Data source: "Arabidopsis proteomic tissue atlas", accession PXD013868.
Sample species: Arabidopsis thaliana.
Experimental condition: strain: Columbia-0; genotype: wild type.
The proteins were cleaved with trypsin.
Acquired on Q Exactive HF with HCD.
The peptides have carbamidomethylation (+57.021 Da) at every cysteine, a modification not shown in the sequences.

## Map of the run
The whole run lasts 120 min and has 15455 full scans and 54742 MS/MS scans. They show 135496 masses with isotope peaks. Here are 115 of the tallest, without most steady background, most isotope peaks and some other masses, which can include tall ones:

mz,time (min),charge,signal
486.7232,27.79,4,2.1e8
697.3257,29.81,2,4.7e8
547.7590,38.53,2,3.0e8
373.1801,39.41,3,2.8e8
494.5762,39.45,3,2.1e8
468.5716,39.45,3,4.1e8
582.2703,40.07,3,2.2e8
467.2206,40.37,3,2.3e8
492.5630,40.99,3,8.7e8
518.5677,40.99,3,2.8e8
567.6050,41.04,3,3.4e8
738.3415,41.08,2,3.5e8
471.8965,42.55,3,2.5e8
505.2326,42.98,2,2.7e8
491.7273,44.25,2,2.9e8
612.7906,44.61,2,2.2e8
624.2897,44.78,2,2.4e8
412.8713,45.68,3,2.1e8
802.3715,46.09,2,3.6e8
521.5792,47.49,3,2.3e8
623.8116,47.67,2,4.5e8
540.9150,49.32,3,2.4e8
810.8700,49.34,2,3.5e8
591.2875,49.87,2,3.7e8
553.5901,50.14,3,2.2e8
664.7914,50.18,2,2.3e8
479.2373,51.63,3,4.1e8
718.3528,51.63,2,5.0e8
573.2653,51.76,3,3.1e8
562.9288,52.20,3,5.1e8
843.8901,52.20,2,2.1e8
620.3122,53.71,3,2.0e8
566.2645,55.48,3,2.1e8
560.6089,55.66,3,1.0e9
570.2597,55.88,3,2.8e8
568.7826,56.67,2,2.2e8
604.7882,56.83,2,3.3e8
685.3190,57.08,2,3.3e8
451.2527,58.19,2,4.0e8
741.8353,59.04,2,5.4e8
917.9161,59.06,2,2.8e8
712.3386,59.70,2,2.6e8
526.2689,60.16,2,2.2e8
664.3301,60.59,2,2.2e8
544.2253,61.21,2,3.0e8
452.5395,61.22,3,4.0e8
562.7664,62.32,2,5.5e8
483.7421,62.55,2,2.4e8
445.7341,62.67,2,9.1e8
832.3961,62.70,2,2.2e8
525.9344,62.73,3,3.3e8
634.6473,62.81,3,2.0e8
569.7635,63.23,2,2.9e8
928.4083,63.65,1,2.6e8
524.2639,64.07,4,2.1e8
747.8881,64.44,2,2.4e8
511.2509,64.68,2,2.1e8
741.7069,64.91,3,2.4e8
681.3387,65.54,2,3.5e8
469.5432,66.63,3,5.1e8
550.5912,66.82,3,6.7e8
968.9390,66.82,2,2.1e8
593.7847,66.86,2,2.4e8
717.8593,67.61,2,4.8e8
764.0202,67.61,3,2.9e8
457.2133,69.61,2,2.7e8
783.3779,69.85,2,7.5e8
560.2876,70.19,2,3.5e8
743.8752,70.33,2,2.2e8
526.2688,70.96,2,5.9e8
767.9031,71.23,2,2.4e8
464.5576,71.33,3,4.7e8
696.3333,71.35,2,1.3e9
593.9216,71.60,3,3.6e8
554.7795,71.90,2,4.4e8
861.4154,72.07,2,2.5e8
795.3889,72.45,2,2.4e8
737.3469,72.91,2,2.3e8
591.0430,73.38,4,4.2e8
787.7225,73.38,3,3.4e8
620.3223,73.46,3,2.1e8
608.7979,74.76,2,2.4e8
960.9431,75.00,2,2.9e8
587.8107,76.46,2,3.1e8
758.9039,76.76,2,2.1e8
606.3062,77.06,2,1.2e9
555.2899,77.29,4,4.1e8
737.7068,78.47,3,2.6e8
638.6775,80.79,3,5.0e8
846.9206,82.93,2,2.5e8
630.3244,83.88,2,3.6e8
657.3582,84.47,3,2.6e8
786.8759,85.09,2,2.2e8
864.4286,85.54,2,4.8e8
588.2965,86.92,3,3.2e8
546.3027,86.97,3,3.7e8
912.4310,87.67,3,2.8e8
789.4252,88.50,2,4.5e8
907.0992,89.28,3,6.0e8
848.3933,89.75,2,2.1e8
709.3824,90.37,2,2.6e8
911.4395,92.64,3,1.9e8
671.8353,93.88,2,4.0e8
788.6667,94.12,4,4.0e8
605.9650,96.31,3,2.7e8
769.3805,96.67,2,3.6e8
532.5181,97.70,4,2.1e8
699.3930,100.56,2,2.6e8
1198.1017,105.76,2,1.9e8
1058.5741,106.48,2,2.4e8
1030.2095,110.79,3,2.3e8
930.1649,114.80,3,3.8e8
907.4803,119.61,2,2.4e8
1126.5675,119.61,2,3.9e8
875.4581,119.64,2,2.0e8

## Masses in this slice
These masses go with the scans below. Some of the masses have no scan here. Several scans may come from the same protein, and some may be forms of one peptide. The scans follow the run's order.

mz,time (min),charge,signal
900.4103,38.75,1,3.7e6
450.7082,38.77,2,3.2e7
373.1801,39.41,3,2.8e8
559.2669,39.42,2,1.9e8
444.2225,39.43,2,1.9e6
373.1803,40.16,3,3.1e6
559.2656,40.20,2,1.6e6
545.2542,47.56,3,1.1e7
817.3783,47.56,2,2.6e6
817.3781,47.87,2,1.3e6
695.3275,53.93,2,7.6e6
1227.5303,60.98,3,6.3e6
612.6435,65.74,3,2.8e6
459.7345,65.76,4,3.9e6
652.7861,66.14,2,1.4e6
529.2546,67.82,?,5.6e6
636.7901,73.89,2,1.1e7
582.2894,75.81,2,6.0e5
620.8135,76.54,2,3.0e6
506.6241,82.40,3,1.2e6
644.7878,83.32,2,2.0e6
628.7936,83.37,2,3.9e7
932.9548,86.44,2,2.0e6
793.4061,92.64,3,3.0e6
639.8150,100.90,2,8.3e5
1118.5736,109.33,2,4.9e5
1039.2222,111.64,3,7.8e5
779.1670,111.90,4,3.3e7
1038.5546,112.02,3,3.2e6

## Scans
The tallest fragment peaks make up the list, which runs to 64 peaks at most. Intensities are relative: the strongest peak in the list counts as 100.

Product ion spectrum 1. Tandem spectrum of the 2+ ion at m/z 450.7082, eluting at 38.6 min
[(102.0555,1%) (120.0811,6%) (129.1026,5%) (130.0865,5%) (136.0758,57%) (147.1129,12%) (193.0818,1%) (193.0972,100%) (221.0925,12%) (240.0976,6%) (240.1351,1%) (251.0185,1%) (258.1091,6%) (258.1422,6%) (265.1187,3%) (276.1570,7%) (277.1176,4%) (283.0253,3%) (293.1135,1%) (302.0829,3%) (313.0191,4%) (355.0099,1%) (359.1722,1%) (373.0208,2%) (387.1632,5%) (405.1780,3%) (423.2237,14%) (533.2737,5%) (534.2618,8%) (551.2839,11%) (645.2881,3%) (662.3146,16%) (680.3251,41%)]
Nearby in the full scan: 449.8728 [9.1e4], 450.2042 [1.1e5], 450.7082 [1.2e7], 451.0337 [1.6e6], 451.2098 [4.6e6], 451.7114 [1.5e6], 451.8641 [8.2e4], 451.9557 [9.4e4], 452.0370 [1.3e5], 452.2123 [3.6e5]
Identified fragments: 147.1129: y1; 276.1570: y2; 423.2237: y3; 551.2839: y4; 680.3251: y5; 221.0925: b2; 129.1026: y1-H2O; 130.0865: y1-NH3; 258.1422: y2-H2O; 533.2737: y4-H2O; 534.2618: y4-NH3; 662.3146: y5-H2O; 193.0972: a2; 240.0976: EQ-H2O internal; 258.1091: EQ internal; 265.1187: YE-CO internal; 277.1176: FE internal; 293.1135: YE internal; 405.1780: EQF internal; 102.0555: imm E; 120.0811: imm F; 136.0758: imm Y
Candidate peptides:
1) GYEQFEK	99%
From: Transportin-1 (TRN1, Q8H0U4)

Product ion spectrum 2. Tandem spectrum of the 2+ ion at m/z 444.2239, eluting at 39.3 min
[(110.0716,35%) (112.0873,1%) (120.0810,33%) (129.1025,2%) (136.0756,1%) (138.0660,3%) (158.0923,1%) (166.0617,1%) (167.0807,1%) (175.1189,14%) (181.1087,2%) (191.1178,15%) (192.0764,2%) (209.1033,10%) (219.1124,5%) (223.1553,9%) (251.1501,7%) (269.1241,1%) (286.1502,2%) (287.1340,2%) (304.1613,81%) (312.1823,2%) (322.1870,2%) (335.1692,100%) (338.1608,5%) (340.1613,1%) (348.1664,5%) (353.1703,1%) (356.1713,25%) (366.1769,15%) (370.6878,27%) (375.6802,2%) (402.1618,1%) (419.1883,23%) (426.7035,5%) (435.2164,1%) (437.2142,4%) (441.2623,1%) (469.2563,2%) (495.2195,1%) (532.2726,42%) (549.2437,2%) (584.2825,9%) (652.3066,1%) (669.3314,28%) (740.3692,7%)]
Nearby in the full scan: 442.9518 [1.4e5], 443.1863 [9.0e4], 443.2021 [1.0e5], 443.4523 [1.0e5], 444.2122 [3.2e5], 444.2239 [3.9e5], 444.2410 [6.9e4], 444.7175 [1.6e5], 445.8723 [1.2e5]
Identified fragments: 175.1189: y1; 304.1613: y2; 419.1883: y3; 532.2726: y4; 669.3314: y5; 335.1692: y5^2; 740.3692: y6; 370.6878: y6^2; 219.1124: b2; 356.1713: b3; 469.2563: b4; 584.2825: b5; 158.0923: y1-NH3; 286.1502: y2-H2O; 287.1340: y2-NH3; 402.1618: y3-NH3; 652.3066: y5-NH3; 338.1608: b3-H2O; 191.1178: a2; 441.2623: a4; 435.2164: parent-H2O^2; 181.1087: AH-CO internal; 209.1033: AH internal; 223.1553: HI-CO internal; 251.1501: HI internal; 322.1870: AHI internal; 366.1769: HID internal; 437.2142: AHID internal; 495.2195: HIDE internal; 110.0716: imm H; 112.0873: imm R-NH3; 120.0810: imm F
Candidate peptides:
1) FAHIDER	99%
From: Asparagine--tRNA ligase, cytoplasmic 1 (SYNC1, Q9SW96)

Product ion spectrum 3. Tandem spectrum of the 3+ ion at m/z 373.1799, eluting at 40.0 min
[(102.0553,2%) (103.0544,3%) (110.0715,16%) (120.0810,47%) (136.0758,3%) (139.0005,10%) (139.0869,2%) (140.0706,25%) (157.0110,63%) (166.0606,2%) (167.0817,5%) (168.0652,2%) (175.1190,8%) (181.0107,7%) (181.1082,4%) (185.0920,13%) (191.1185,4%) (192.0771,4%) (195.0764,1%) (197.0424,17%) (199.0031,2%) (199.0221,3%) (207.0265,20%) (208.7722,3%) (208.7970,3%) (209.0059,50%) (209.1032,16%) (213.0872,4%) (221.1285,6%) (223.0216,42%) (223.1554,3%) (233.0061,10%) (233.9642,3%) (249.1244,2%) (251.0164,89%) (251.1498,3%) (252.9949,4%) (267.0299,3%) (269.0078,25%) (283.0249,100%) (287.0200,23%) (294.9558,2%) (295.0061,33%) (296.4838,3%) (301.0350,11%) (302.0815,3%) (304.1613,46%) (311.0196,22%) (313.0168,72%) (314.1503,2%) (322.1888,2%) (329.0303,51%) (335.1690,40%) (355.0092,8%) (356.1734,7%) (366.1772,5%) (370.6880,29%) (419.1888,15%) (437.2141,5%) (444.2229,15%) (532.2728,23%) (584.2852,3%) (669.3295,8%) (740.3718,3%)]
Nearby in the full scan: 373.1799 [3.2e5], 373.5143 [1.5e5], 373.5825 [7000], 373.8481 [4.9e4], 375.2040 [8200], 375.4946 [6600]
Relative to scan 2, this peptide measures about 230.08 Da heavier. The two peak together, so the shorter may have broken off the longer in the ion source. The peaks in common include that scan's y1, y2, y3, y4, y5, y5^2, y6 and y6^2.
Identified fragments: 175.1190: y1; 304.1613: y2; 419.1888: y3; 532.2728: y4; 669.3295: y5; 335.1690: y5^2; 740.3718: y6; 370.6880: y6^2; 444.2229: y7^2; 296.4838: y7^3; 213.0872: b2-H2O; 102.0553: a1; 322.1888: AHI internal; 356.1734: FAH internal; 366.1772: HID internal; 437.2141: AHID internal; 110.0715: imm H; 120.0810: imm F
Candidate peptides:
1) ETFAHIDER	99%
From: Asparagine--tRNA ligase, cytoplasmic 1 (SYNC1, Q9SW96)

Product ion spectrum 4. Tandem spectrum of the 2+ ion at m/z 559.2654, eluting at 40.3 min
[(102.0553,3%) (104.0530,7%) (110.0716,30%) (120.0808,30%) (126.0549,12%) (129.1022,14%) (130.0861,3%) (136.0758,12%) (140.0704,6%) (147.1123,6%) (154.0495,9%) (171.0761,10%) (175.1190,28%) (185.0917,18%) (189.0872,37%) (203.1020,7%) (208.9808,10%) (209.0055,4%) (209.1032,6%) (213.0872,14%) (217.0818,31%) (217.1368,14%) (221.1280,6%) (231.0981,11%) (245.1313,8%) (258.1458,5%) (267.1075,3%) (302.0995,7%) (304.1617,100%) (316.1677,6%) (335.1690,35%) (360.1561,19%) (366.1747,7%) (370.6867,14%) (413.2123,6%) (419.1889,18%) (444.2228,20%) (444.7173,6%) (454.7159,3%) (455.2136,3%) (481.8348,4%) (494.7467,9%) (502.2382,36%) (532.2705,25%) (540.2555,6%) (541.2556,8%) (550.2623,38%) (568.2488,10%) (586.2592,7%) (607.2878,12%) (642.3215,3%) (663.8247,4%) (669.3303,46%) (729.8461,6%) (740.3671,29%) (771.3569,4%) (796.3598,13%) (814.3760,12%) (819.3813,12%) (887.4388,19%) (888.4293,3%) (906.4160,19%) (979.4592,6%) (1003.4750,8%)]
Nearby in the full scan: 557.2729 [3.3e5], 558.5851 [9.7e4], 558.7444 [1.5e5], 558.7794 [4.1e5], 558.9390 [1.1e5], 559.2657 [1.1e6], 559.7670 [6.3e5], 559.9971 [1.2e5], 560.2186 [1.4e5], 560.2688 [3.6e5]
The same neutral mass as scan 3, in a different charge state and at about the same time. Shared peaks include that scan's y2, y3, y4, y5, y5^2, y6, y6^2 and y7^2.
Identified fragments: 175.1190: y1; 304.1617: y2; 419.1889: y3; 532.2705: y4; 669.3303: y5; 335.1690: y5^2; 740.3671: y6; 370.6867: y6^2; 887.4388: y7; 444.2228: y7^2; 494.7467: y8^2; 231.0981: b2; 586.2592: b5; 814.3760: b7; 213.0872: b2-H2O; 360.1561: b3-H2O; 568.2488: b5-H2O; 796.3598: b7-H2O; 102.0553: a1; 203.1020: a2; 550.2623: parent-H2O^2; 209.1032: AH internal; 366.1747: HID internal; 110.0716: imm H; 120.0808: imm F
Candidate peptides:
1) ETFAHIDER	99%
From: Asparagine--tRNA ligase, cytoplasmic 1 (SYNC1, Q9SW96)

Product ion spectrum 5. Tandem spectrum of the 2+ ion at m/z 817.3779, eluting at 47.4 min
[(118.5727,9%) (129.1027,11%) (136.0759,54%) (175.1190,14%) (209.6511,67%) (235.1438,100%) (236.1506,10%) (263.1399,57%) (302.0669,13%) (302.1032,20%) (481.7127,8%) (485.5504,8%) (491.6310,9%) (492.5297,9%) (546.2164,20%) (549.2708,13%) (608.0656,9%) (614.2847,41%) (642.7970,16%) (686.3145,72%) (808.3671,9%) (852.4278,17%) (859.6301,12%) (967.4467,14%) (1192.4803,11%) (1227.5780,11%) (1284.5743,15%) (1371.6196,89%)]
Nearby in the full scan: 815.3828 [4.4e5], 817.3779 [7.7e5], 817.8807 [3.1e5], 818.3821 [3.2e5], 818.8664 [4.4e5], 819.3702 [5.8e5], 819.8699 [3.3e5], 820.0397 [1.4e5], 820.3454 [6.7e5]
Identified fragments: 175.1190: y1; 852.4278: y7; 967.4467: y8; 1227.5780: y10; 614.2847: y10^2; 1284.5743: y11; 642.7970: y11^2; 1371.6196: y12; 686.3145: y12^2; 263.1399: b2; 235.1438: a2; 808.3671: parent-H2O^2; 136.0759: imm Y
Candidate peptides:
1) YVSGPYDSEEGFKR	90%
From: Glucose-6-phosphate 1-dehydrogenase 5, cytoplasmic (G6PD5, Q9LK23)

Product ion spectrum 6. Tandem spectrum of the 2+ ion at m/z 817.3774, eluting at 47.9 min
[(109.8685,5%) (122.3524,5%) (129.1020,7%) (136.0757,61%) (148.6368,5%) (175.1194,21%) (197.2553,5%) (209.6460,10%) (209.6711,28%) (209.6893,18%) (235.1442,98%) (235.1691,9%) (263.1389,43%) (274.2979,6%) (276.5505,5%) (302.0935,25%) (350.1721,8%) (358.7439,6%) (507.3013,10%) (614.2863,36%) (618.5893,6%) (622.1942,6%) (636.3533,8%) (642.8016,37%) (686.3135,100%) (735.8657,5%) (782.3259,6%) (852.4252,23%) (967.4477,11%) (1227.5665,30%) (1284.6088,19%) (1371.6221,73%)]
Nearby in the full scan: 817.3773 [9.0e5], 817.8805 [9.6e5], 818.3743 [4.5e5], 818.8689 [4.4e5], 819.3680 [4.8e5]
Same precursor as scan 5. Recurring here: that scan's y1, y7, y8, y10, y10^2, y11^2, y12 and y12^2.
Identified fragments: 175.1194: y1; 507.3013: y4; 636.3533: y5; 852.4252: y7; 967.4477: y8; 1227.5665: y10; 614.2863: y10^2; 1284.6088: y11; 642.8016: y11^2; 1371.6221: y12; 686.3135: y12^2; 263.1389: b2; 350.1721: b3; 782.3259: b7; 235.1442: a2; 136.0757: imm Y
Candidate peptides:
1) YVSGPYDSEEGFKR	99%
From: Glucose-6-phosphate 1-dehydrogenase 5, cytoplasmic (G6PD5, Q9LK23)

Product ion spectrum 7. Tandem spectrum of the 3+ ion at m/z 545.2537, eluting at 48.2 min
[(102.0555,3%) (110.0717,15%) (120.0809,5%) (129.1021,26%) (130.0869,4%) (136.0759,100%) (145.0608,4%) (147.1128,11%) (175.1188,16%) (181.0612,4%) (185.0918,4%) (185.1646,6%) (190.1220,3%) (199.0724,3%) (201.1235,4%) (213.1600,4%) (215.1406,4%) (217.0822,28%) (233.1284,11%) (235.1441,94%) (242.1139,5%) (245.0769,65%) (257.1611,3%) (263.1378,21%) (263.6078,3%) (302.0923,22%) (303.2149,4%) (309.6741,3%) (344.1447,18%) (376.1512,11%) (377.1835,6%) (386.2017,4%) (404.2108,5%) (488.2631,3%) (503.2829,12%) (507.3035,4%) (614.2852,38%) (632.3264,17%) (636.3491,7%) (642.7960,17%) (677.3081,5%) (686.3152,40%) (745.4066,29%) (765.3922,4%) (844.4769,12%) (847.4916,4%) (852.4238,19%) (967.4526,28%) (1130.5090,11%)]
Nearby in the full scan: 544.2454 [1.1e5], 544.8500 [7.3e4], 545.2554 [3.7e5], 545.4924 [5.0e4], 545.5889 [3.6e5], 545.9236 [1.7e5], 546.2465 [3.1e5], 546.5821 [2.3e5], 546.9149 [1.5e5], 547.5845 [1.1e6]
Same neutral mass as scan 6, at another charge and at about the same time. The peaks in common include that scan's y1, y4, y5, y7, y8, y10^2, y11^2 and y12^2.
Identified fragments: 175.1188: y1; 303.2149: y2; 507.3035: y4; 636.3491: y5; 765.3922: y6; 852.4238: y7; 967.4526: y8; 1130.5090: y9; 614.2852: y10^2; 642.7960: y11^2; 686.3152: y12^2; 263.1378: b2; 309.6741: y5-H2O^2; 677.3081: y12-H2O^2; 235.1441: a2; 145.0608: SG internal; 199.0724: SE-H2O internal; 217.0822: SE internal; 242.1139: SGP internal; 376.1512: PYD internal; 102.0555: imm E; 120.0809: imm F; 136.0759: imm Y
Candidate peptides:
1) YVSGPYDSEEGFKR	99%
From: Glucose-6-phosphate 1-dehydrogenase 5, cytoplasmic (G6PD5, Q9LK23)

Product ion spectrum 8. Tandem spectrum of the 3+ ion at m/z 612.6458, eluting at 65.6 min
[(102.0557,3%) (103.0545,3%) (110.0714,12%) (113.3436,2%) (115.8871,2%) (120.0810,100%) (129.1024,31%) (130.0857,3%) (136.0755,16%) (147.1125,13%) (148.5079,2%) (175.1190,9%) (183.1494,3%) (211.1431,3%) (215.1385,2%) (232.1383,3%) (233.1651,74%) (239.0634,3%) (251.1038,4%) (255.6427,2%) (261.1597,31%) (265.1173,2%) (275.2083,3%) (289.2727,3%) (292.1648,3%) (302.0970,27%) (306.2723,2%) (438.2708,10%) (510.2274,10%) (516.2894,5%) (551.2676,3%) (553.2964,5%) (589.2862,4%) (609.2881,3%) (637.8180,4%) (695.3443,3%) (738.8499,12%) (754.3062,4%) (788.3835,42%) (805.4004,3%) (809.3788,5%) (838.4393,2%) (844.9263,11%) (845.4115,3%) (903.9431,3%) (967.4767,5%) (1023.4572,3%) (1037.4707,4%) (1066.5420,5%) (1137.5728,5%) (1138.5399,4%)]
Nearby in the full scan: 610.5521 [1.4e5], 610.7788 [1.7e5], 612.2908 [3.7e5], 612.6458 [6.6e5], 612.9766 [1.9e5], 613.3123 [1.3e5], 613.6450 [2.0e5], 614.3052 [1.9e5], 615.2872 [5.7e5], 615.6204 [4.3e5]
Identified fragments: 147.1125: y1; 275.2083: y2; 438.2708: y3; 553.2964: y4; 838.4393: y7; 967.4767: y8; 1066.5420: y9; 1137.5728: y10; 637.8180: y11^2; 695.3443: y12^2; 738.8499: y13^2; 788.3835: y14^2; 844.9263: y15^2; 261.1597: b2; 845.4115: b15^2; 129.1024: y1-H2O; 130.0857: y1-NH3; 233.1651: a2; 292.1648: YK internal; 102.0557: imm E; 110.0714: imm H; 120.0810: imm F; 136.0755: imm Y
Candidate peptides:
1) FLVSDHAVEDAVDYKK	99%
From: Uncharacterized protein (AN1_LOCUS26684, A0A654GDQ8)

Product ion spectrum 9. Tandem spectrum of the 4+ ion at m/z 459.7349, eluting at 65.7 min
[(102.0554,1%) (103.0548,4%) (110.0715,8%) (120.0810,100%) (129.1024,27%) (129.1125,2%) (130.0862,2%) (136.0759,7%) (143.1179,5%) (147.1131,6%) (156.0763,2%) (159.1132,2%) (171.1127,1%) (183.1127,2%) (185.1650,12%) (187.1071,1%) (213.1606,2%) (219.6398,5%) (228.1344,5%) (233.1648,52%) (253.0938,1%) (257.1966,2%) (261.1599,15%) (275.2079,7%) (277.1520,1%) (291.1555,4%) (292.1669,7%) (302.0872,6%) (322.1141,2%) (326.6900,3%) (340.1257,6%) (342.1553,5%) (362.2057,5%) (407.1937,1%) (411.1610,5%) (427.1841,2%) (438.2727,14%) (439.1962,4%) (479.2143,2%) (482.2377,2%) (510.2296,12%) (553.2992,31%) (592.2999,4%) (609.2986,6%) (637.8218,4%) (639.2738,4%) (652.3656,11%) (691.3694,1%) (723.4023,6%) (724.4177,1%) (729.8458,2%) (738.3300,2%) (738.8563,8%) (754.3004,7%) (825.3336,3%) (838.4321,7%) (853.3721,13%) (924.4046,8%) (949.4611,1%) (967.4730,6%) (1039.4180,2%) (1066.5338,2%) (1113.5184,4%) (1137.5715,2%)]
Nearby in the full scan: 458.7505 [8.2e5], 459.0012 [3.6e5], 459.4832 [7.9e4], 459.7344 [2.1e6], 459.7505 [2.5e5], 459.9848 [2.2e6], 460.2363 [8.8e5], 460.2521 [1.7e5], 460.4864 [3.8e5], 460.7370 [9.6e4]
Same neutral mass as scan 8, in a different charge state and at about the same time. Shared peaks include scan 8's y3, y4, y7, y8, y9, y10, y11^2 and y13^2.
Identified fragments: 147.1131: y1; 275.2079: y2; 438.2727: y3; 219.6398: y3^2; 553.2992: y4; 277.1520: y4^2; 652.3656: y5; 326.6900: y5^2; 723.4023: y6; 362.2057: y6^2; 838.4321: y7; 967.4730: y8; 1066.5338: y9; 1137.5715: y10; 637.8218: y11^2; 738.8563: y13^2; 261.1599: b2; 1113.5184: b10; 129.1024: y1-H2O; 130.0862: y1-NH3; 257.1966: y2-H2O; 949.4611: y8-H2O; 729.8458: y13-H2O^2; 233.1648: a2; 143.1179: AV-CO internal; 159.1132: VS-CO internal; 171.1127: AV internal; 185.1650: LV-CO internal; 187.1071: VS internal; 213.1606: LV internal; 253.0938: DH internal; 292.1669: YK internal; 322.1141: SDH-H2O internal; 340.1257: SDH internal; 407.1937: DYK internal; 411.1610: SDHA internal; 439.1962: VSDH internal; 102.0554: imm E; 110.0715: imm H; 120.0810: imm F; 136.0759: imm Y
Candidate peptides:
1) FLVSDHAVEDAVDYKK	99%
From: Uncharacterized protein (AN1_LOCUS26684, A0A654GDQ8)

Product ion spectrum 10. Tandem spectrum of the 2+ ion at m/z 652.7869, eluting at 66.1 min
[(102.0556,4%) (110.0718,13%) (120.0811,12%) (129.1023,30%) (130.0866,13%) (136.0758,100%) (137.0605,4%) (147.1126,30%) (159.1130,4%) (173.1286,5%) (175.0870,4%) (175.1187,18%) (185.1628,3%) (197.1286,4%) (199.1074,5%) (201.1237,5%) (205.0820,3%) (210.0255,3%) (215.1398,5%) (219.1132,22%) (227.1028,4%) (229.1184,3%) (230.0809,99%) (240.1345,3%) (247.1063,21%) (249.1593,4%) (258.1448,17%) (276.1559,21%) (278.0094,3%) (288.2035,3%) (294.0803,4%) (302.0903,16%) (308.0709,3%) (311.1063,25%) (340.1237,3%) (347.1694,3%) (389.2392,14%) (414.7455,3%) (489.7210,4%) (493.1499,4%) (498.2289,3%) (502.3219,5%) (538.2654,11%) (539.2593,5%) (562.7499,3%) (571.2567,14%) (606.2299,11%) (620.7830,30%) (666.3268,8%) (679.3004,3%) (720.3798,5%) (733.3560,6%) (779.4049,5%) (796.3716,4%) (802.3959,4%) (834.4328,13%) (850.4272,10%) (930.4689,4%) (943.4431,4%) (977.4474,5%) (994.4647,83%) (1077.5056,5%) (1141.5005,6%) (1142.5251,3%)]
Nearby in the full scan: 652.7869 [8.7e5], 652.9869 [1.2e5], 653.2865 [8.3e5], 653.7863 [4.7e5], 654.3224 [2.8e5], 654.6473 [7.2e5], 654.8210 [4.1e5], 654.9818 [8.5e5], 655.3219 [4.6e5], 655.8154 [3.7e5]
Identified fragments: 147.1126: y1; 276.1559: y2; 389.2392: y3; 502.3219: y4; 834.4328: y6; 994.4647: y7; 1141.5005: y8; 571.2567: y8^2; 311.1063: b2; 129.1023: y1-H2O; 130.0866: y1-NH3; 258.1448: y2-H2O; 977.4474: y7-NH3; 1077.5056: y8-CH4SO; 247.1063: b2-CH4SO; 620.7830: parent-CH4SO^2; 308.0709: M[Oxidation]C internal; 493.1499: CNW[Dioxidation] internal; 606.2299: CNW[Dioxidation]L internal; 102.0556: imm E; 136.0758: imm Y
Candidate peptides:
1) YM[Oxidation]CNW[Dioxidation]LLEK	90%
From: Asparagine--tRNA ligase, cytoplasmic 1 (SYNC1, Q9SW96)

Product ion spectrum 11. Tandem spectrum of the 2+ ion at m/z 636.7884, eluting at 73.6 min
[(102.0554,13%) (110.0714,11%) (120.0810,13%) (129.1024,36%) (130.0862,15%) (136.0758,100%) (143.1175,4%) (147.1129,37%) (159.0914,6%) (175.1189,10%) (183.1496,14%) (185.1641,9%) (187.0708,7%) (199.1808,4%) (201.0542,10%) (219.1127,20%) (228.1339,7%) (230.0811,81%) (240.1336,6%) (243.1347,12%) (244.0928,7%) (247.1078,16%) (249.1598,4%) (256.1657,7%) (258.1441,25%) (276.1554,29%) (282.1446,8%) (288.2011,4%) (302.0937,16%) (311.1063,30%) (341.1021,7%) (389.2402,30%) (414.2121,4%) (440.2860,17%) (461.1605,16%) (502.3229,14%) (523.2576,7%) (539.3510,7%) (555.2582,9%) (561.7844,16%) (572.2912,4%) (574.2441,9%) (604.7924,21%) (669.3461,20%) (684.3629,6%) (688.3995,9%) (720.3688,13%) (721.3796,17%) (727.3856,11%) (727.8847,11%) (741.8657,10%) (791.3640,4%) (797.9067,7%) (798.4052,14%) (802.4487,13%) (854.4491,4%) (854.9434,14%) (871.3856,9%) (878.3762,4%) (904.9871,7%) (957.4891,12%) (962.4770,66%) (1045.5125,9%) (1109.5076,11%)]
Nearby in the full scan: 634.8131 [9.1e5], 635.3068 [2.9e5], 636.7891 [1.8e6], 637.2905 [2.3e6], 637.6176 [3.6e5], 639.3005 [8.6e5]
Relative to scan 10, the neutral mass is about 32.00 Da lighter. The peaks in common include scan 10's b2, y1, y2, y3 and y4. Moved by the same mass, divided by the ion's charge: scan 10's y6 to 802.4487, y7 to 962.4770, y8 to 1109.5076, y8^2 to 555.2582.
Identified fragments: 147.1129: y1; 276.1554: y2; 389.2402: y3; 502.3229: y4; 688.3995: y5; 802.4487: y6; 962.4770: y7; 1109.5076: y8; 555.2582: y8^2; 311.1063: b2; 129.1024: y1-H2O; 130.0862: y1-NH3; 258.1441: y2-H2O; 1045.5125: y8-CH4SO; 523.2576: y8-CH4SO^2; 247.1078: b2-CH4SO; 604.7924: parent-CH4SO^2; 414.2121: NWL internal; 461.1605: CNW internal; 574.2441: CNWL internal; 102.0554: imm E; 136.0758: imm Y; 159.0914: imm W
Candidate peptides:
1) YM[Oxidation]CNWLLEK	99%
From: Asparagine--tRNA ligase, cytoplasmic 1 (SYNC1, Q9SW96)

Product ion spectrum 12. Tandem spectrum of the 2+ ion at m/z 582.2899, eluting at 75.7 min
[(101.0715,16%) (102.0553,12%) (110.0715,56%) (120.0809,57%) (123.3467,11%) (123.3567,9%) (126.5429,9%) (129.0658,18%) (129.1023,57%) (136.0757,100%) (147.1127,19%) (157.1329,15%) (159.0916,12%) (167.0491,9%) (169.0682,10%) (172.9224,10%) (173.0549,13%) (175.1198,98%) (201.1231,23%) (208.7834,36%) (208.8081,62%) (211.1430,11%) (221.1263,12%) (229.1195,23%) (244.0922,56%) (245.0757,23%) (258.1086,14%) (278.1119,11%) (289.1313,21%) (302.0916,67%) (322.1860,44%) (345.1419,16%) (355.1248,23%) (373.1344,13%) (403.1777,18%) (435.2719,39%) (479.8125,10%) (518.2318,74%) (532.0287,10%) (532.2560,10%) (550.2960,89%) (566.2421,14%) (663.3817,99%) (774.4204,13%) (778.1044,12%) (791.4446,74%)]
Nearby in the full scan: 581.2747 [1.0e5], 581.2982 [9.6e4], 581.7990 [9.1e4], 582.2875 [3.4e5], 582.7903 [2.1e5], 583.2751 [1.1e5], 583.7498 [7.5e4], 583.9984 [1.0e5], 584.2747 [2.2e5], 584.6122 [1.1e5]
Identified fragments: 175.1198: y1; 322.1860: y2; 435.2719: y3; 550.2960: y4; 663.3817: y5; 791.4446: y6; 129.0658: b2; 244.0922: b3; 373.1344: b4; 774.4204: y6-NH3; 355.1248: b4-H2O; 101.0715: a2; 345.1419: a4; 173.0549: GD internal; 201.1231: LN[Deamidated]-CO internal; 229.1195: LN[Deamidated] internal; 245.0757: DE internal; 258.1086: EQ internal; 102.0553: imm E; 120.0809: imm F
Candidate peptides:
1) AGDEQLN[Deamidated]LFR	99%
From: Glycine--tRNA ligase, mitochondrial 1 (At1g29880, O23627)

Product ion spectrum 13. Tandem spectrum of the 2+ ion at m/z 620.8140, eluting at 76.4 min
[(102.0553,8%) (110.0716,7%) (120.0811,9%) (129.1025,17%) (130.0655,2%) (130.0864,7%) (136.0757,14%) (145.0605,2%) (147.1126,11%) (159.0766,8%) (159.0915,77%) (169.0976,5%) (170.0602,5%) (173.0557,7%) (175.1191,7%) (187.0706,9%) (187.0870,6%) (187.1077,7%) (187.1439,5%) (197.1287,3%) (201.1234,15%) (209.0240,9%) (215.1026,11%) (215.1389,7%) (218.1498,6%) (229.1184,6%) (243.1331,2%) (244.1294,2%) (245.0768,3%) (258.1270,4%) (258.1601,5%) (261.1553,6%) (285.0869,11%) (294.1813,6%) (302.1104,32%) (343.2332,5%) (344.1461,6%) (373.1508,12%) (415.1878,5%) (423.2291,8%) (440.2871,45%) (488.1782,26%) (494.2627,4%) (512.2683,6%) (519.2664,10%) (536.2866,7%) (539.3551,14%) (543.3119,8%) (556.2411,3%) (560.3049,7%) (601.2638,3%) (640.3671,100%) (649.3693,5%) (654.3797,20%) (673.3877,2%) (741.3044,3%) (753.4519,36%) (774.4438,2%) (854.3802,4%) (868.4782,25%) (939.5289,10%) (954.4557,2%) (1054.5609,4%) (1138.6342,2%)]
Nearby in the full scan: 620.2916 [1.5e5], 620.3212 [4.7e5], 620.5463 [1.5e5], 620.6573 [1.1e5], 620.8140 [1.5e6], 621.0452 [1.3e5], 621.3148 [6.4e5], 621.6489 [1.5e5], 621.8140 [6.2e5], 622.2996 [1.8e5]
Identified fragments: 147.1126: y1; 218.1498: y2; 543.3119: y5; 640.3671: y6; 753.4519: y7; 868.4782: y8; 1054.5609: y9; 187.0706: b2; 373.1508: b3; 488.1782: b4; 601.2638: b5; 129.1025: y1-H2O; 130.0864: y1-NH3; 201.1234: y2-NH3; 519.2664: y9-NH3^2; 159.0766: a2; 197.1287: PV internal; 229.1184: DL internal; 294.1813: PPV internal; 494.2627: PPVEA internal; 102.0553: imm E; 159.0915: imm W
Candidate peptides:
1) DAWDLPPVEAK	99%
From: Protein PAM71-homolog, chloroplastic (PAM71-HL, Q9T0H9)

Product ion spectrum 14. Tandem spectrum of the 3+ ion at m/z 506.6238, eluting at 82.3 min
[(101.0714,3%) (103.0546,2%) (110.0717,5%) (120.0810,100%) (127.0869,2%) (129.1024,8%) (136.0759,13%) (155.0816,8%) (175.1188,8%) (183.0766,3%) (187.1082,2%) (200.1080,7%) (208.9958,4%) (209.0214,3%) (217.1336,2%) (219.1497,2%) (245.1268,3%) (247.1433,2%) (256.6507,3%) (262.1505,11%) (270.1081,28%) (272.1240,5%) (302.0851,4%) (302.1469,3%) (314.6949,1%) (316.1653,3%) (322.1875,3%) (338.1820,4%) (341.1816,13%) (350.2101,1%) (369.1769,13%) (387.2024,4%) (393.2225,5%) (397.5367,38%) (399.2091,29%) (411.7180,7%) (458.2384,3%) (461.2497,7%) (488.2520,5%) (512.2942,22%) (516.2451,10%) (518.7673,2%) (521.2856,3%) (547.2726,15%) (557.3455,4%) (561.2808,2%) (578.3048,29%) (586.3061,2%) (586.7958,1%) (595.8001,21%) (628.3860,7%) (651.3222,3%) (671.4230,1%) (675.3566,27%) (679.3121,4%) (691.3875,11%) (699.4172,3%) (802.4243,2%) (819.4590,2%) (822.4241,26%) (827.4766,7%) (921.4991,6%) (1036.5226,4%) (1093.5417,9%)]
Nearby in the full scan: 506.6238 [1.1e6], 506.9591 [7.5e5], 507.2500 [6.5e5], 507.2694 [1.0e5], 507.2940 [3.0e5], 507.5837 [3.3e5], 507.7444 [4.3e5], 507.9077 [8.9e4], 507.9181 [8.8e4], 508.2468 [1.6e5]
Identified fragments: 175.1188: y1; 322.1875: y2; 393.2225: y3; 521.2856: y4; 578.3048: y5; 691.3875: y6; 819.4590: y7; 557.3455: b5; 628.3860: b6; 314.6949: b6^2; 699.4172: b7; 350.2101: b7^2; 827.4766: b8; 561.2808: y5-NH3; 802.4243: y7-NH3; 671.4230: a7; 316.1653: PFA internal; 387.2024: PFAA internal; 458.2384: PFAAA internal; 101.0714: imm Q; 120.0810: imm F
Candidate peptides:
1) KLPFAAAQIGQAFR	99%
From: Glycine--tRNA ligase, mitochondrial 1 (At1g29880, O23627)

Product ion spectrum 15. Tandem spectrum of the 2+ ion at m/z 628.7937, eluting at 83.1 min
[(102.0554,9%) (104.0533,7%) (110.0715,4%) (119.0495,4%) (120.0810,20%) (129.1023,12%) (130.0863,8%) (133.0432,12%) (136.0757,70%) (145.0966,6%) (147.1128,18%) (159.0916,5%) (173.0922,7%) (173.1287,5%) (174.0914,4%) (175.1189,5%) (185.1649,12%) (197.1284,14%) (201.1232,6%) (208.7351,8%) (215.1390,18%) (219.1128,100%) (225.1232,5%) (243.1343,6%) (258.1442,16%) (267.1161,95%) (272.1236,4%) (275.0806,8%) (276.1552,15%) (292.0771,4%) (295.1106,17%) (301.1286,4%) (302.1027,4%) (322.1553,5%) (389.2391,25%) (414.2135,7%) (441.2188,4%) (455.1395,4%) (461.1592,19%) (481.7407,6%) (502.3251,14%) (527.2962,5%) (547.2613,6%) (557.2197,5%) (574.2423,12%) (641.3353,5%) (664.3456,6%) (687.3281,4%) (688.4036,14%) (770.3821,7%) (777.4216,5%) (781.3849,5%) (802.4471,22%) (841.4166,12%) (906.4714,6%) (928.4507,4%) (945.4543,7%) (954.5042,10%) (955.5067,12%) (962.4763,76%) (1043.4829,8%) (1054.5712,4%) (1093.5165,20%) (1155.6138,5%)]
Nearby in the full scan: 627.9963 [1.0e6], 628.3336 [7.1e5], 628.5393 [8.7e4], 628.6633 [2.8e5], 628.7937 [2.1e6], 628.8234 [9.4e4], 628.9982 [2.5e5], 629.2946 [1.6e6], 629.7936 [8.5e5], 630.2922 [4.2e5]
Relative to scan 11, this peptide measures about 15.99 Da lighter. Shared peaks include scan 11's y1, y2, y3, y4, y5, y6 and y7. Shifted by that mass, divided by the ion's charge: scan 11's b2 to 295.1106, y8 to 1093.5165, y8^2 to 547.2613.
Identified fragments: 147.1128: y1; 276.1552: y2; 389.2391: y3; 502.3251: y4; 688.4036: y5; 802.4471: y6; 962.4763: y7; 481.7407: y7^2; 1093.5165: y8; 547.2613: y8^2; 295.1106: b2; 455.1395: b3; 129.1023: y1-H2O; 130.0863: y1-NH3; 258.1442: y2-H2O; 945.4543: y7-NH3; 267.1161: a2; 215.1390: LE-CO internal; 225.1232: LE-H2O internal; 243.1343: LE internal; 275.0806: CN internal; 292.0771: MC internal; 301.1286: NW internal; 414.2135: NWL internal; 461.1592: CNW internal; 527.2962: NWLL internal; 574.2423: CNWL internal; 102.0554: imm E; 104.0533: imm M; 133.0432: imm C(cam); 136.0757: imm Y; 159.0916: imm W
Candidate peptides:
1) YMCNWLLEK	99%
From: Asparagine--tRNA ligase, cytoplasmic 1 (SYNC1, Q9SW96)

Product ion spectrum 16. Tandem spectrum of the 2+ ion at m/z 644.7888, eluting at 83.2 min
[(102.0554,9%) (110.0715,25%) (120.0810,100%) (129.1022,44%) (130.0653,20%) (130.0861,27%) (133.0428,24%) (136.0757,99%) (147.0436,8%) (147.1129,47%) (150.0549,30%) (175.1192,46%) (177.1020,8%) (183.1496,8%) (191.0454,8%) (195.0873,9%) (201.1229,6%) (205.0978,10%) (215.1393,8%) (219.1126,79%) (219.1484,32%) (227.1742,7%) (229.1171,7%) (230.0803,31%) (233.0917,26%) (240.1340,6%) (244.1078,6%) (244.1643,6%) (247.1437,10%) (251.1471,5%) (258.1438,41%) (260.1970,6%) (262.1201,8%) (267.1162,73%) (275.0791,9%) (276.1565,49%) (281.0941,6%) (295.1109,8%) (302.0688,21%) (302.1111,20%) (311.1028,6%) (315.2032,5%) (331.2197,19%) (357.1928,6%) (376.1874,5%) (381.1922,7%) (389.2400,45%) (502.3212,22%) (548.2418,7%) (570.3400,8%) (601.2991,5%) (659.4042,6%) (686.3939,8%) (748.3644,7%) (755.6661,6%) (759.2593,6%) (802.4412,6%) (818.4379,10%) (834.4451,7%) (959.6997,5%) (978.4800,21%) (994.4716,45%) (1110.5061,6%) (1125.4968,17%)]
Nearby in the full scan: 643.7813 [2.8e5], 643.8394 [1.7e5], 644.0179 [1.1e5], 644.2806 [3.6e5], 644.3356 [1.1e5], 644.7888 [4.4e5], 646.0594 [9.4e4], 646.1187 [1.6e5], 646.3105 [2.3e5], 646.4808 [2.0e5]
Against scan 10, the neutral mass is about 16.00 Da lighter. The peaks in common include scan 10's y1, y2, y3, y4, y6 and y7. Moved by the same mass: that scan's b2 to 295.1109, y8 to 1125.4968.
Identified fragments: 147.1129: y1; 276.1565: y2; 389.2400: y3; 502.3212: y4; 834.4451: y6; 994.4716: y7; 1125.4968: y8; 295.1109: b2; 129.1022: y1-H2O; 130.0861: y1-NH3; 258.1438: y2-H2O; 267.1162: a2; 102.0554: imm E; 133.0428: imm C(cam); 136.0757: imm Y
Candidate peptides:
1) YMCNW[Dioxidation]LLEK	90%
From: Asparagine--tRNA ligase, cytoplasmic 1 (SYNC1, Q9SW96)

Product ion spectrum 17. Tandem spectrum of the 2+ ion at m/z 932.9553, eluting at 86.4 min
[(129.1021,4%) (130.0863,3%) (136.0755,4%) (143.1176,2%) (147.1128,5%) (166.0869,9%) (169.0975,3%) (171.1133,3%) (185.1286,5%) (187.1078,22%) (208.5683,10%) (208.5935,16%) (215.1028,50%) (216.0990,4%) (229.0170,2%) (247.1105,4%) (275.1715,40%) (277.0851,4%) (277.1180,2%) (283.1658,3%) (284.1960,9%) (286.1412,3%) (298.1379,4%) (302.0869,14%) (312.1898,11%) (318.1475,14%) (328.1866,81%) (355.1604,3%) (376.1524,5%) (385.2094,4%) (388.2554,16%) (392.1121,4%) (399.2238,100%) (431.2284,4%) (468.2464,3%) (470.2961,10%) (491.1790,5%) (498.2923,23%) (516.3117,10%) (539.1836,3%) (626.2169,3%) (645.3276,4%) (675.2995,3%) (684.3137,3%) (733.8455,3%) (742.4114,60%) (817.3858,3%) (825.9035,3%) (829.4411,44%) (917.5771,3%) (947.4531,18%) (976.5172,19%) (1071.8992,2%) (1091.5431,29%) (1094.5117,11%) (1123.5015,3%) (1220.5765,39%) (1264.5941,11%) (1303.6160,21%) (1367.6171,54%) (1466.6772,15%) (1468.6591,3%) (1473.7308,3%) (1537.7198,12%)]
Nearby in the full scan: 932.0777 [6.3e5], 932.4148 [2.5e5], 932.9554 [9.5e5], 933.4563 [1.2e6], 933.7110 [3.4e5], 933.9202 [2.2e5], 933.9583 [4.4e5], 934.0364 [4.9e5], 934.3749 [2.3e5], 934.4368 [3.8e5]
Identified fragments: 147.1128: y1; 275.1715: y3; 388.2554: y4; 516.3117: y5; 742.4114: y7; 829.4411: y8; 976.5172: y9; 1091.5431: y10; 1220.5765: y11; 1367.6171: y12; 684.3137: y12^2; 1466.6772: y13; 733.8455: y13^2; 1537.7198: y14; 825.9035: y15^2; 215.1028: b2; 328.1866: b3; 399.2238: b4; 498.2923: b5; 645.3276: b6; 1123.5015: b10; 129.1021: y1-H2O; 130.0863: y1-NH3; 1303.6160: y12-CH4SO; 675.2995: y12-H2O^2; 1473.7308: y14-CH4SO; 817.3858: y15-NH3^2; 187.1078: a2; 470.2961: a5; 143.1176: AV-CO internal; 171.1133: AV internal; 185.1286: LA internal; 247.1105: VM[Oxidation] internal; 277.0851: M[Oxidation]E internal; 284.1960: VLA internal; 318.1475: AVM[Oxidation] internal; 355.1604: PEQ internal; 376.1524: VM[Oxidation]E internal; 392.1121: M[Oxidation]ED internal; 468.2464: PEQL internal; 491.1790: VM[Oxidation]ED internal; 539.1836: M[Oxidation]EDF internal
Candidate peptides:
1) DVLAVM[Oxidation]EDFSPEQLGAK	99%
From: Glycine--tRNA ligase, mitochondrial 1 (At1g29880, O23627)

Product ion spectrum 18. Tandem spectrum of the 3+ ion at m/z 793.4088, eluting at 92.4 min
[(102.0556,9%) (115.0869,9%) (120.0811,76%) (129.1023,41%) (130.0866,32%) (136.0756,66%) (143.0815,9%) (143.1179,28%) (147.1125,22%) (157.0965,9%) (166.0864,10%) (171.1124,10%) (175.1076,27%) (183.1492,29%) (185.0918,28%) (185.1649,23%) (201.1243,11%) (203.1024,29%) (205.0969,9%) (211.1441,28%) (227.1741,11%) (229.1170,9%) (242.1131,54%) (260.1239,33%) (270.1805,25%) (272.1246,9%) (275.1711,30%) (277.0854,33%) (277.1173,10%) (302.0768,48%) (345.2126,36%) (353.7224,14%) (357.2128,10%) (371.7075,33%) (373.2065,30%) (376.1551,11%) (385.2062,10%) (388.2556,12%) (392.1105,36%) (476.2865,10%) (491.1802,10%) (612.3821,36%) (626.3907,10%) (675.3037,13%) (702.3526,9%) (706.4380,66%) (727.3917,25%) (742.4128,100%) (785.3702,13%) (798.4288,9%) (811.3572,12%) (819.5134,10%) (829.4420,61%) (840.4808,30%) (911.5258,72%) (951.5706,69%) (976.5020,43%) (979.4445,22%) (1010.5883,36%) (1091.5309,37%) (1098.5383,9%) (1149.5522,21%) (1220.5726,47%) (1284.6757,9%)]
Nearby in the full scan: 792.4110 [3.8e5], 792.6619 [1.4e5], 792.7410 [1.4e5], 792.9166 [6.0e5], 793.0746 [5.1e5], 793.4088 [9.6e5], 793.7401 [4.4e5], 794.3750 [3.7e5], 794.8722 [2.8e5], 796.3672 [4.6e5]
Identified fragments: 147.1125: y1; 275.1711: y3; 388.2556: y4; 742.4128: y7; 371.7075: y7^2; 829.4420: y8; 976.5020: y9; 1091.5309: y10; 1220.5726: y11; 143.0815: b2; 272.1246: b3; 385.2062: b4; 727.3917: b7; 840.4808: b8; 911.5258: b9; 1010.5883: b10; 129.1023: y1-H2O; 130.0866: y1-NH3; 201.1243: y2-NH3; 675.3037: y12-H2O^2; 115.0869: a2; 357.2128: a4; 143.1179: AV-CO internal; 157.0965: SP-CO internal; 171.1124: AV internal; 185.0918: SP internal; 277.0854: M[Oxidation]E internal; 376.1551: VM[Oxidation]E internal; 392.1105: M[Oxidation]ED internal; 491.1802: VM[Oxidation]ED internal; 102.0556: imm E; 120.0811: imm F
Candidate peptides:
1) AAELKDVLAVM[Oxidation]EDFSPEQLGAK at M+1	99%
From: Glycine--tRNA ligase, mitochondrial 1 (At1g29880, O23627)

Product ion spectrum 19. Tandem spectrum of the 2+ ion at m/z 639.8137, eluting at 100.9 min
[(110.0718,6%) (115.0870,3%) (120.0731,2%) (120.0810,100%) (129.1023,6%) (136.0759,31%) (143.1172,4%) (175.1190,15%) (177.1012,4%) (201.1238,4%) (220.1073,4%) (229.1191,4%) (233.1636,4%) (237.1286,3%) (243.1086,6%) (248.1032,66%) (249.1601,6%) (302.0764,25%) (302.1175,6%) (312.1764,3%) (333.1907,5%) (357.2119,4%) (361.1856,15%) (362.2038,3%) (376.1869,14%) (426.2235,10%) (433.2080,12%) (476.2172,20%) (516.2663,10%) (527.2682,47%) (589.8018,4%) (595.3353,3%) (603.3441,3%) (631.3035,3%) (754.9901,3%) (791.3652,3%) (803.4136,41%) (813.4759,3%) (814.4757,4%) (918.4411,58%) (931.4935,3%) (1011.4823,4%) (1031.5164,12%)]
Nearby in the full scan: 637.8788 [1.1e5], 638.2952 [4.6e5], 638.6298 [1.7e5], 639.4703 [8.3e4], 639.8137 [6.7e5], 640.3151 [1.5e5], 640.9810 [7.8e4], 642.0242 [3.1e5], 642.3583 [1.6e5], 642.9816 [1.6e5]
Identified fragments: 175.1190: y1; 312.1764: y2; 426.2235: y3; 527.2682: y4; 803.4136: y6; 918.4411: y7; 1031.5164: y8; 516.2663: y8^2; 589.8018: y9^2; 248.1032: b2; 361.1856: b3; 476.2172: b4; 220.1073: a2; 333.1907: a3; 631.3035: parent-NH3^2; 201.1238: LD-CO internal; 229.1191: LD internal; 376.1869: FLD internal; 110.0718: imm H; 120.0810: imm F; 136.0759: imm Y
Candidate peptides:
1) [Carbamyl]-GFLDYITNHR	85%
From: Probable transcription factor At5g28040 (At5g28040, F4K5T4)

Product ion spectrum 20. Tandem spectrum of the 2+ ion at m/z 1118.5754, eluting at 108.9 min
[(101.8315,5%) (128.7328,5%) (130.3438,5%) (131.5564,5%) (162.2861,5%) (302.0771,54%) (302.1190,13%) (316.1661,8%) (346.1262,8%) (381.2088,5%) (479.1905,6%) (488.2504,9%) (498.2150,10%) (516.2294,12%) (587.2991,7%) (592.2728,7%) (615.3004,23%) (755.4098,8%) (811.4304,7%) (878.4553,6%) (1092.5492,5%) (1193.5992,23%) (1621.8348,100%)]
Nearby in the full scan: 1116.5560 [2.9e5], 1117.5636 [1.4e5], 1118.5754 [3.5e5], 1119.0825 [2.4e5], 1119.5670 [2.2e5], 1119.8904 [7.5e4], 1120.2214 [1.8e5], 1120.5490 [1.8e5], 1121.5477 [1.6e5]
Identified fragments: 878.4553: y8; 1092.5492: y10; 1193.5992: y11; 1621.8348: y15; 811.4304: y15^2; 346.1262: b3; 516.2294: b5; 615.3004: b6; 498.2150: b5-H2O; 587.2991: a6; 316.1661: PFA internal
Candidate peptides:
1) TDELGVPFAITVDSDTSVTIR	90%
From: Glycine--tRNA ligase, mitochondrial 1 (At1g29880, O23627)

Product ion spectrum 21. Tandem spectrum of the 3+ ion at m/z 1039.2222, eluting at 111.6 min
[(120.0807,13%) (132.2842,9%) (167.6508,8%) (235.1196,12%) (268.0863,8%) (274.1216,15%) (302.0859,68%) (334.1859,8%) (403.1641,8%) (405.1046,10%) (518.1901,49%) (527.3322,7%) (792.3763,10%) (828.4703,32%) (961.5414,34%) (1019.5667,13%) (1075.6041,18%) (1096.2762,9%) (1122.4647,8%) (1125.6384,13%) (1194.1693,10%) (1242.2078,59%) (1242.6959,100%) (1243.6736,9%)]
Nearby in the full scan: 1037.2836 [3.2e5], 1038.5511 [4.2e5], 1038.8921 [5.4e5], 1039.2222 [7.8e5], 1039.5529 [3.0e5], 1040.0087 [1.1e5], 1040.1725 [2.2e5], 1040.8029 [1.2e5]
Identified fragments: 961.5414: y17^2; 1075.6041: y19^2; 1242.2078: y22^2; 274.1216: b2; 403.1641: b3; 518.1901: b4; 334.1859: PHV internal; 405.1046: CED internal; 120.0807: imm F
Candidate peptides:
1) ICEDIPHVLDTEVPGLAERPINIFLPR at M+2	60%
From: Transportin-1 (TRN1, Q8H0U4), if the peptide is right

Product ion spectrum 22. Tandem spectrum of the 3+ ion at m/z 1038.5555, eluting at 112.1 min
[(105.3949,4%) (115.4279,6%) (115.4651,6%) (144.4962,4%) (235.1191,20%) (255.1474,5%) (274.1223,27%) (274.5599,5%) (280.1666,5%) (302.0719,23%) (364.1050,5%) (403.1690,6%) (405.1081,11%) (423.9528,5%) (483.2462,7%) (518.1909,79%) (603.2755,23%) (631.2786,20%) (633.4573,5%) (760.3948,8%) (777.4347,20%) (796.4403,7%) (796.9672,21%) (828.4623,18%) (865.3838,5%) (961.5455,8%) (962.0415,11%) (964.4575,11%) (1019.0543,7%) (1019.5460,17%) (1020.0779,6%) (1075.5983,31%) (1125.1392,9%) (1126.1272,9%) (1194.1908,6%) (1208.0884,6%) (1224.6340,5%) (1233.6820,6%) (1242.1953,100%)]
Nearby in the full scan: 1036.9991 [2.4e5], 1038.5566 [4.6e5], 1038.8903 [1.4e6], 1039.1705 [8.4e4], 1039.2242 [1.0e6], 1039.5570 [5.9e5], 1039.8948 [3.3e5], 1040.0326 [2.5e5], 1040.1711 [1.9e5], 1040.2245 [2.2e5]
Identified fragments: 796.9672: y14^2; 961.5455: y17^2; 1019.0543: y18^2; 1075.5983: y19^2; 1125.1392: y20^2; 1242.1953: y22^2; 274.1223: b2; 403.1690: b3; 518.1909: b4; 631.2786: b5; 865.3838: b7; 964.4575: b8; 255.1474: y2-NH3; 1233.6820: y22-NH3^2; 235.1191: PH internal; 405.1081: CED internal; 962.0415: y17^2+i
Candidate peptides:
1) ICEDIPHVLDTEVPGLAERPINIFLPR	90%
From: Transportin-1 (TRN1, Q8H0U4)

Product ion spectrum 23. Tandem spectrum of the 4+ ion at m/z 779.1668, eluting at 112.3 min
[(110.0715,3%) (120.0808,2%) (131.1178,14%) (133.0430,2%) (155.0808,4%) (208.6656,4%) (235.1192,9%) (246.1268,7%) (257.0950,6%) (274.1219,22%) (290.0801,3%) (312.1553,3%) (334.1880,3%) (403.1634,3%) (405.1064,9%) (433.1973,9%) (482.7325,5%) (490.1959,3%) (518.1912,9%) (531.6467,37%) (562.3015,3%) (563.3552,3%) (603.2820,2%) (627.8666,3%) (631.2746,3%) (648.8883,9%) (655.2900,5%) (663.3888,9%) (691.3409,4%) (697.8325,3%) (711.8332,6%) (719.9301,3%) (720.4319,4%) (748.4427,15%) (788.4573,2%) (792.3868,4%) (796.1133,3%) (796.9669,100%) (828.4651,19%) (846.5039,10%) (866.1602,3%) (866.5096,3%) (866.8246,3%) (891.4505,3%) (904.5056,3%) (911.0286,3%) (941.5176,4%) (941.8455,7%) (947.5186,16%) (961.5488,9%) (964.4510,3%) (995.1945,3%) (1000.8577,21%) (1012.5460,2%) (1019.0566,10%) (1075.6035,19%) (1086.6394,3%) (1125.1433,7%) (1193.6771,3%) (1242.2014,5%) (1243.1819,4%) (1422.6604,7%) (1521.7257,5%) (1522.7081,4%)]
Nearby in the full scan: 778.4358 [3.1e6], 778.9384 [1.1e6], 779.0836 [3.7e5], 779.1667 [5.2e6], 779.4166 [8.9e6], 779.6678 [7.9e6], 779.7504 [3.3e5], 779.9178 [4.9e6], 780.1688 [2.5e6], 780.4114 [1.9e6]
The same neutral mass as scan 22, at another charge and at about the same time. The peaks in common include scan 22's b5, b8, y14^2, y17^2, y18^2, y19^2, y20^2 and y22^2.
Identified fragments: 563.3552: y9^2; 627.8666: y10^2; 663.3888: y11^2; 719.9301: y12^2; 748.4427: y13^2; 796.9669: y14^2; 531.6467: y14^3; 846.5039: y15^2; 911.0286: y16^2; 961.5488: y17^2; 1019.0566: y18^2; 1075.6035: y19^2; 1125.1433: y20^2; 1193.6771: y21^2; 796.1133: y21^3; 1242.2014: y22^2; 828.4651: y22^3; 866.1602: y23^3; 904.5056: y24^3; 947.5186: y25^3; 1000.8577: y26^3; 274.1219: b2; 403.1634: b3; 518.1912: b4; 631.2746: b5; 433.1973: b7^2; 964.4510: b8; 482.7325: b8^2; 1422.6604: b12; 711.8332: b12^2; 1521.7257: b13; 788.4573: y14-NH3^2; 246.1268: a2; 490.1959: a4; 603.2820: a5; 155.0808: PG internal; 235.1192: PH internal; 290.0801: CE internal; 334.1880: PHV internal; 405.1064: CED internal; 562.3015: PHVLD internal; 110.0715: imm H; 120.0808: imm F; 133.0430: imm C(cam); 720.4319: y12^2+i
Candidate peptides:
1) ICEDIPHVLDTEVPGLAERPINIFLPR	99%
From: Transportin-1 (TRN1, Q8H0U4)

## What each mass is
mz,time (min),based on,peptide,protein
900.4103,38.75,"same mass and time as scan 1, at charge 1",GYEQFEK,TRN1
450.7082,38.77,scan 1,GYEQFEK,TRN1
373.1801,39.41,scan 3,ETFAHIDER,SYNC1
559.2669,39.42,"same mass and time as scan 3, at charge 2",ETFAHIDER,SYNC1
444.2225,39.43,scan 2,FAHIDER,SYNC1
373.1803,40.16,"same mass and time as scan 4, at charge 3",ETFAHIDER,SYNC1
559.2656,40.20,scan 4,ETFAHIDER,SYNC1
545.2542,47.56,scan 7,YVSGPYDSEEGFKR,G6PD5
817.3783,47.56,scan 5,YVSGPYDSEEGFKR,G6PD5
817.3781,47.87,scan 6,YVSGPYDSEEGFKR,G6PD5
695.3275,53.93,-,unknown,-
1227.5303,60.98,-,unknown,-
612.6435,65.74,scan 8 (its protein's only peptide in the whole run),FLVSDHAVEDAVDYKK,Uncharacterized protein (A0A654GDQ8) (rests on one peptide)
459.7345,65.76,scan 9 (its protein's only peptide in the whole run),FLVSDHAVEDAVDYKK,Uncharacterized protein (A0A654GDQ8) (rests on one peptide)
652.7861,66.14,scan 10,YM[Oxidation]CNW[Dioxidation]LLEK,SYNC1
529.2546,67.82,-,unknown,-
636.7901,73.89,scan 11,YM[Oxidation]CNWLLEK,SYNC1
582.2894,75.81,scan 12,AGDEQLN[Deamidated]LFR,At1g29880
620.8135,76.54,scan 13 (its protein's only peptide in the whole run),DAWDLPPVEAK,PAM71-HL (rests on one peptide)
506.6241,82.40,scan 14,KLPFAAAQIGQAFR,At1g29880
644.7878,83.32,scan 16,YMCNW[Dioxidation]LLEK,SYNC1
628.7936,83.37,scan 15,YMCNWLLEK,SYNC1
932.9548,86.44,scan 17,DVLAVM[Oxidation]EDFSPEQLGAK,At1g29880
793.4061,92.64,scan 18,AAELKDVLAVM[Oxidation]EDFSPEQLGAK at M+1,At1g29880
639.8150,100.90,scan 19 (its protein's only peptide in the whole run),[Carbamyl]-GFLDYITNHR,At5g28040 (rests on one peptide)
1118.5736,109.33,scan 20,TDELGVPFAITVDSDTSVTIR,At1g29880
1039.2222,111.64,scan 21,ICEDIPHVLDTEVPGLAERPINIFLPR at M+2 (uncertain),"TRN1, if the peptide is right"
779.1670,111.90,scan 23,ICEDIPHVLDTEVPGLAERPINIFLPR,TRN1
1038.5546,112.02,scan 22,ICEDIPHVLDTEVPGLAERPINIFLPR,TRN1

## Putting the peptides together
- Scans 1, 22 and 23: 2 peptides of Transportin-1 (TRN1, Q8H0U4). These scans cover residues 159-185 and 474-480 of its 891 residues. Scan 21 may belong here too.
- Scans 2, 3, 4, 10, 11, 15 and 16: 3 peptides of Asparagine--tRNA ligase, cytoplasmic 1 (SYNC1, Q9SW96). These scans cover residues 276-284 and 375-383 of its 572 residues.
- Scans 12, 14, 17, 18 and 20: 5 peptides of Glycine--tRNA ligase, mitochondrial 1 (At1g29880, O23627). These scans cover residues 233-254, 315-328, 599-608 and 663-683 of its 729 residues.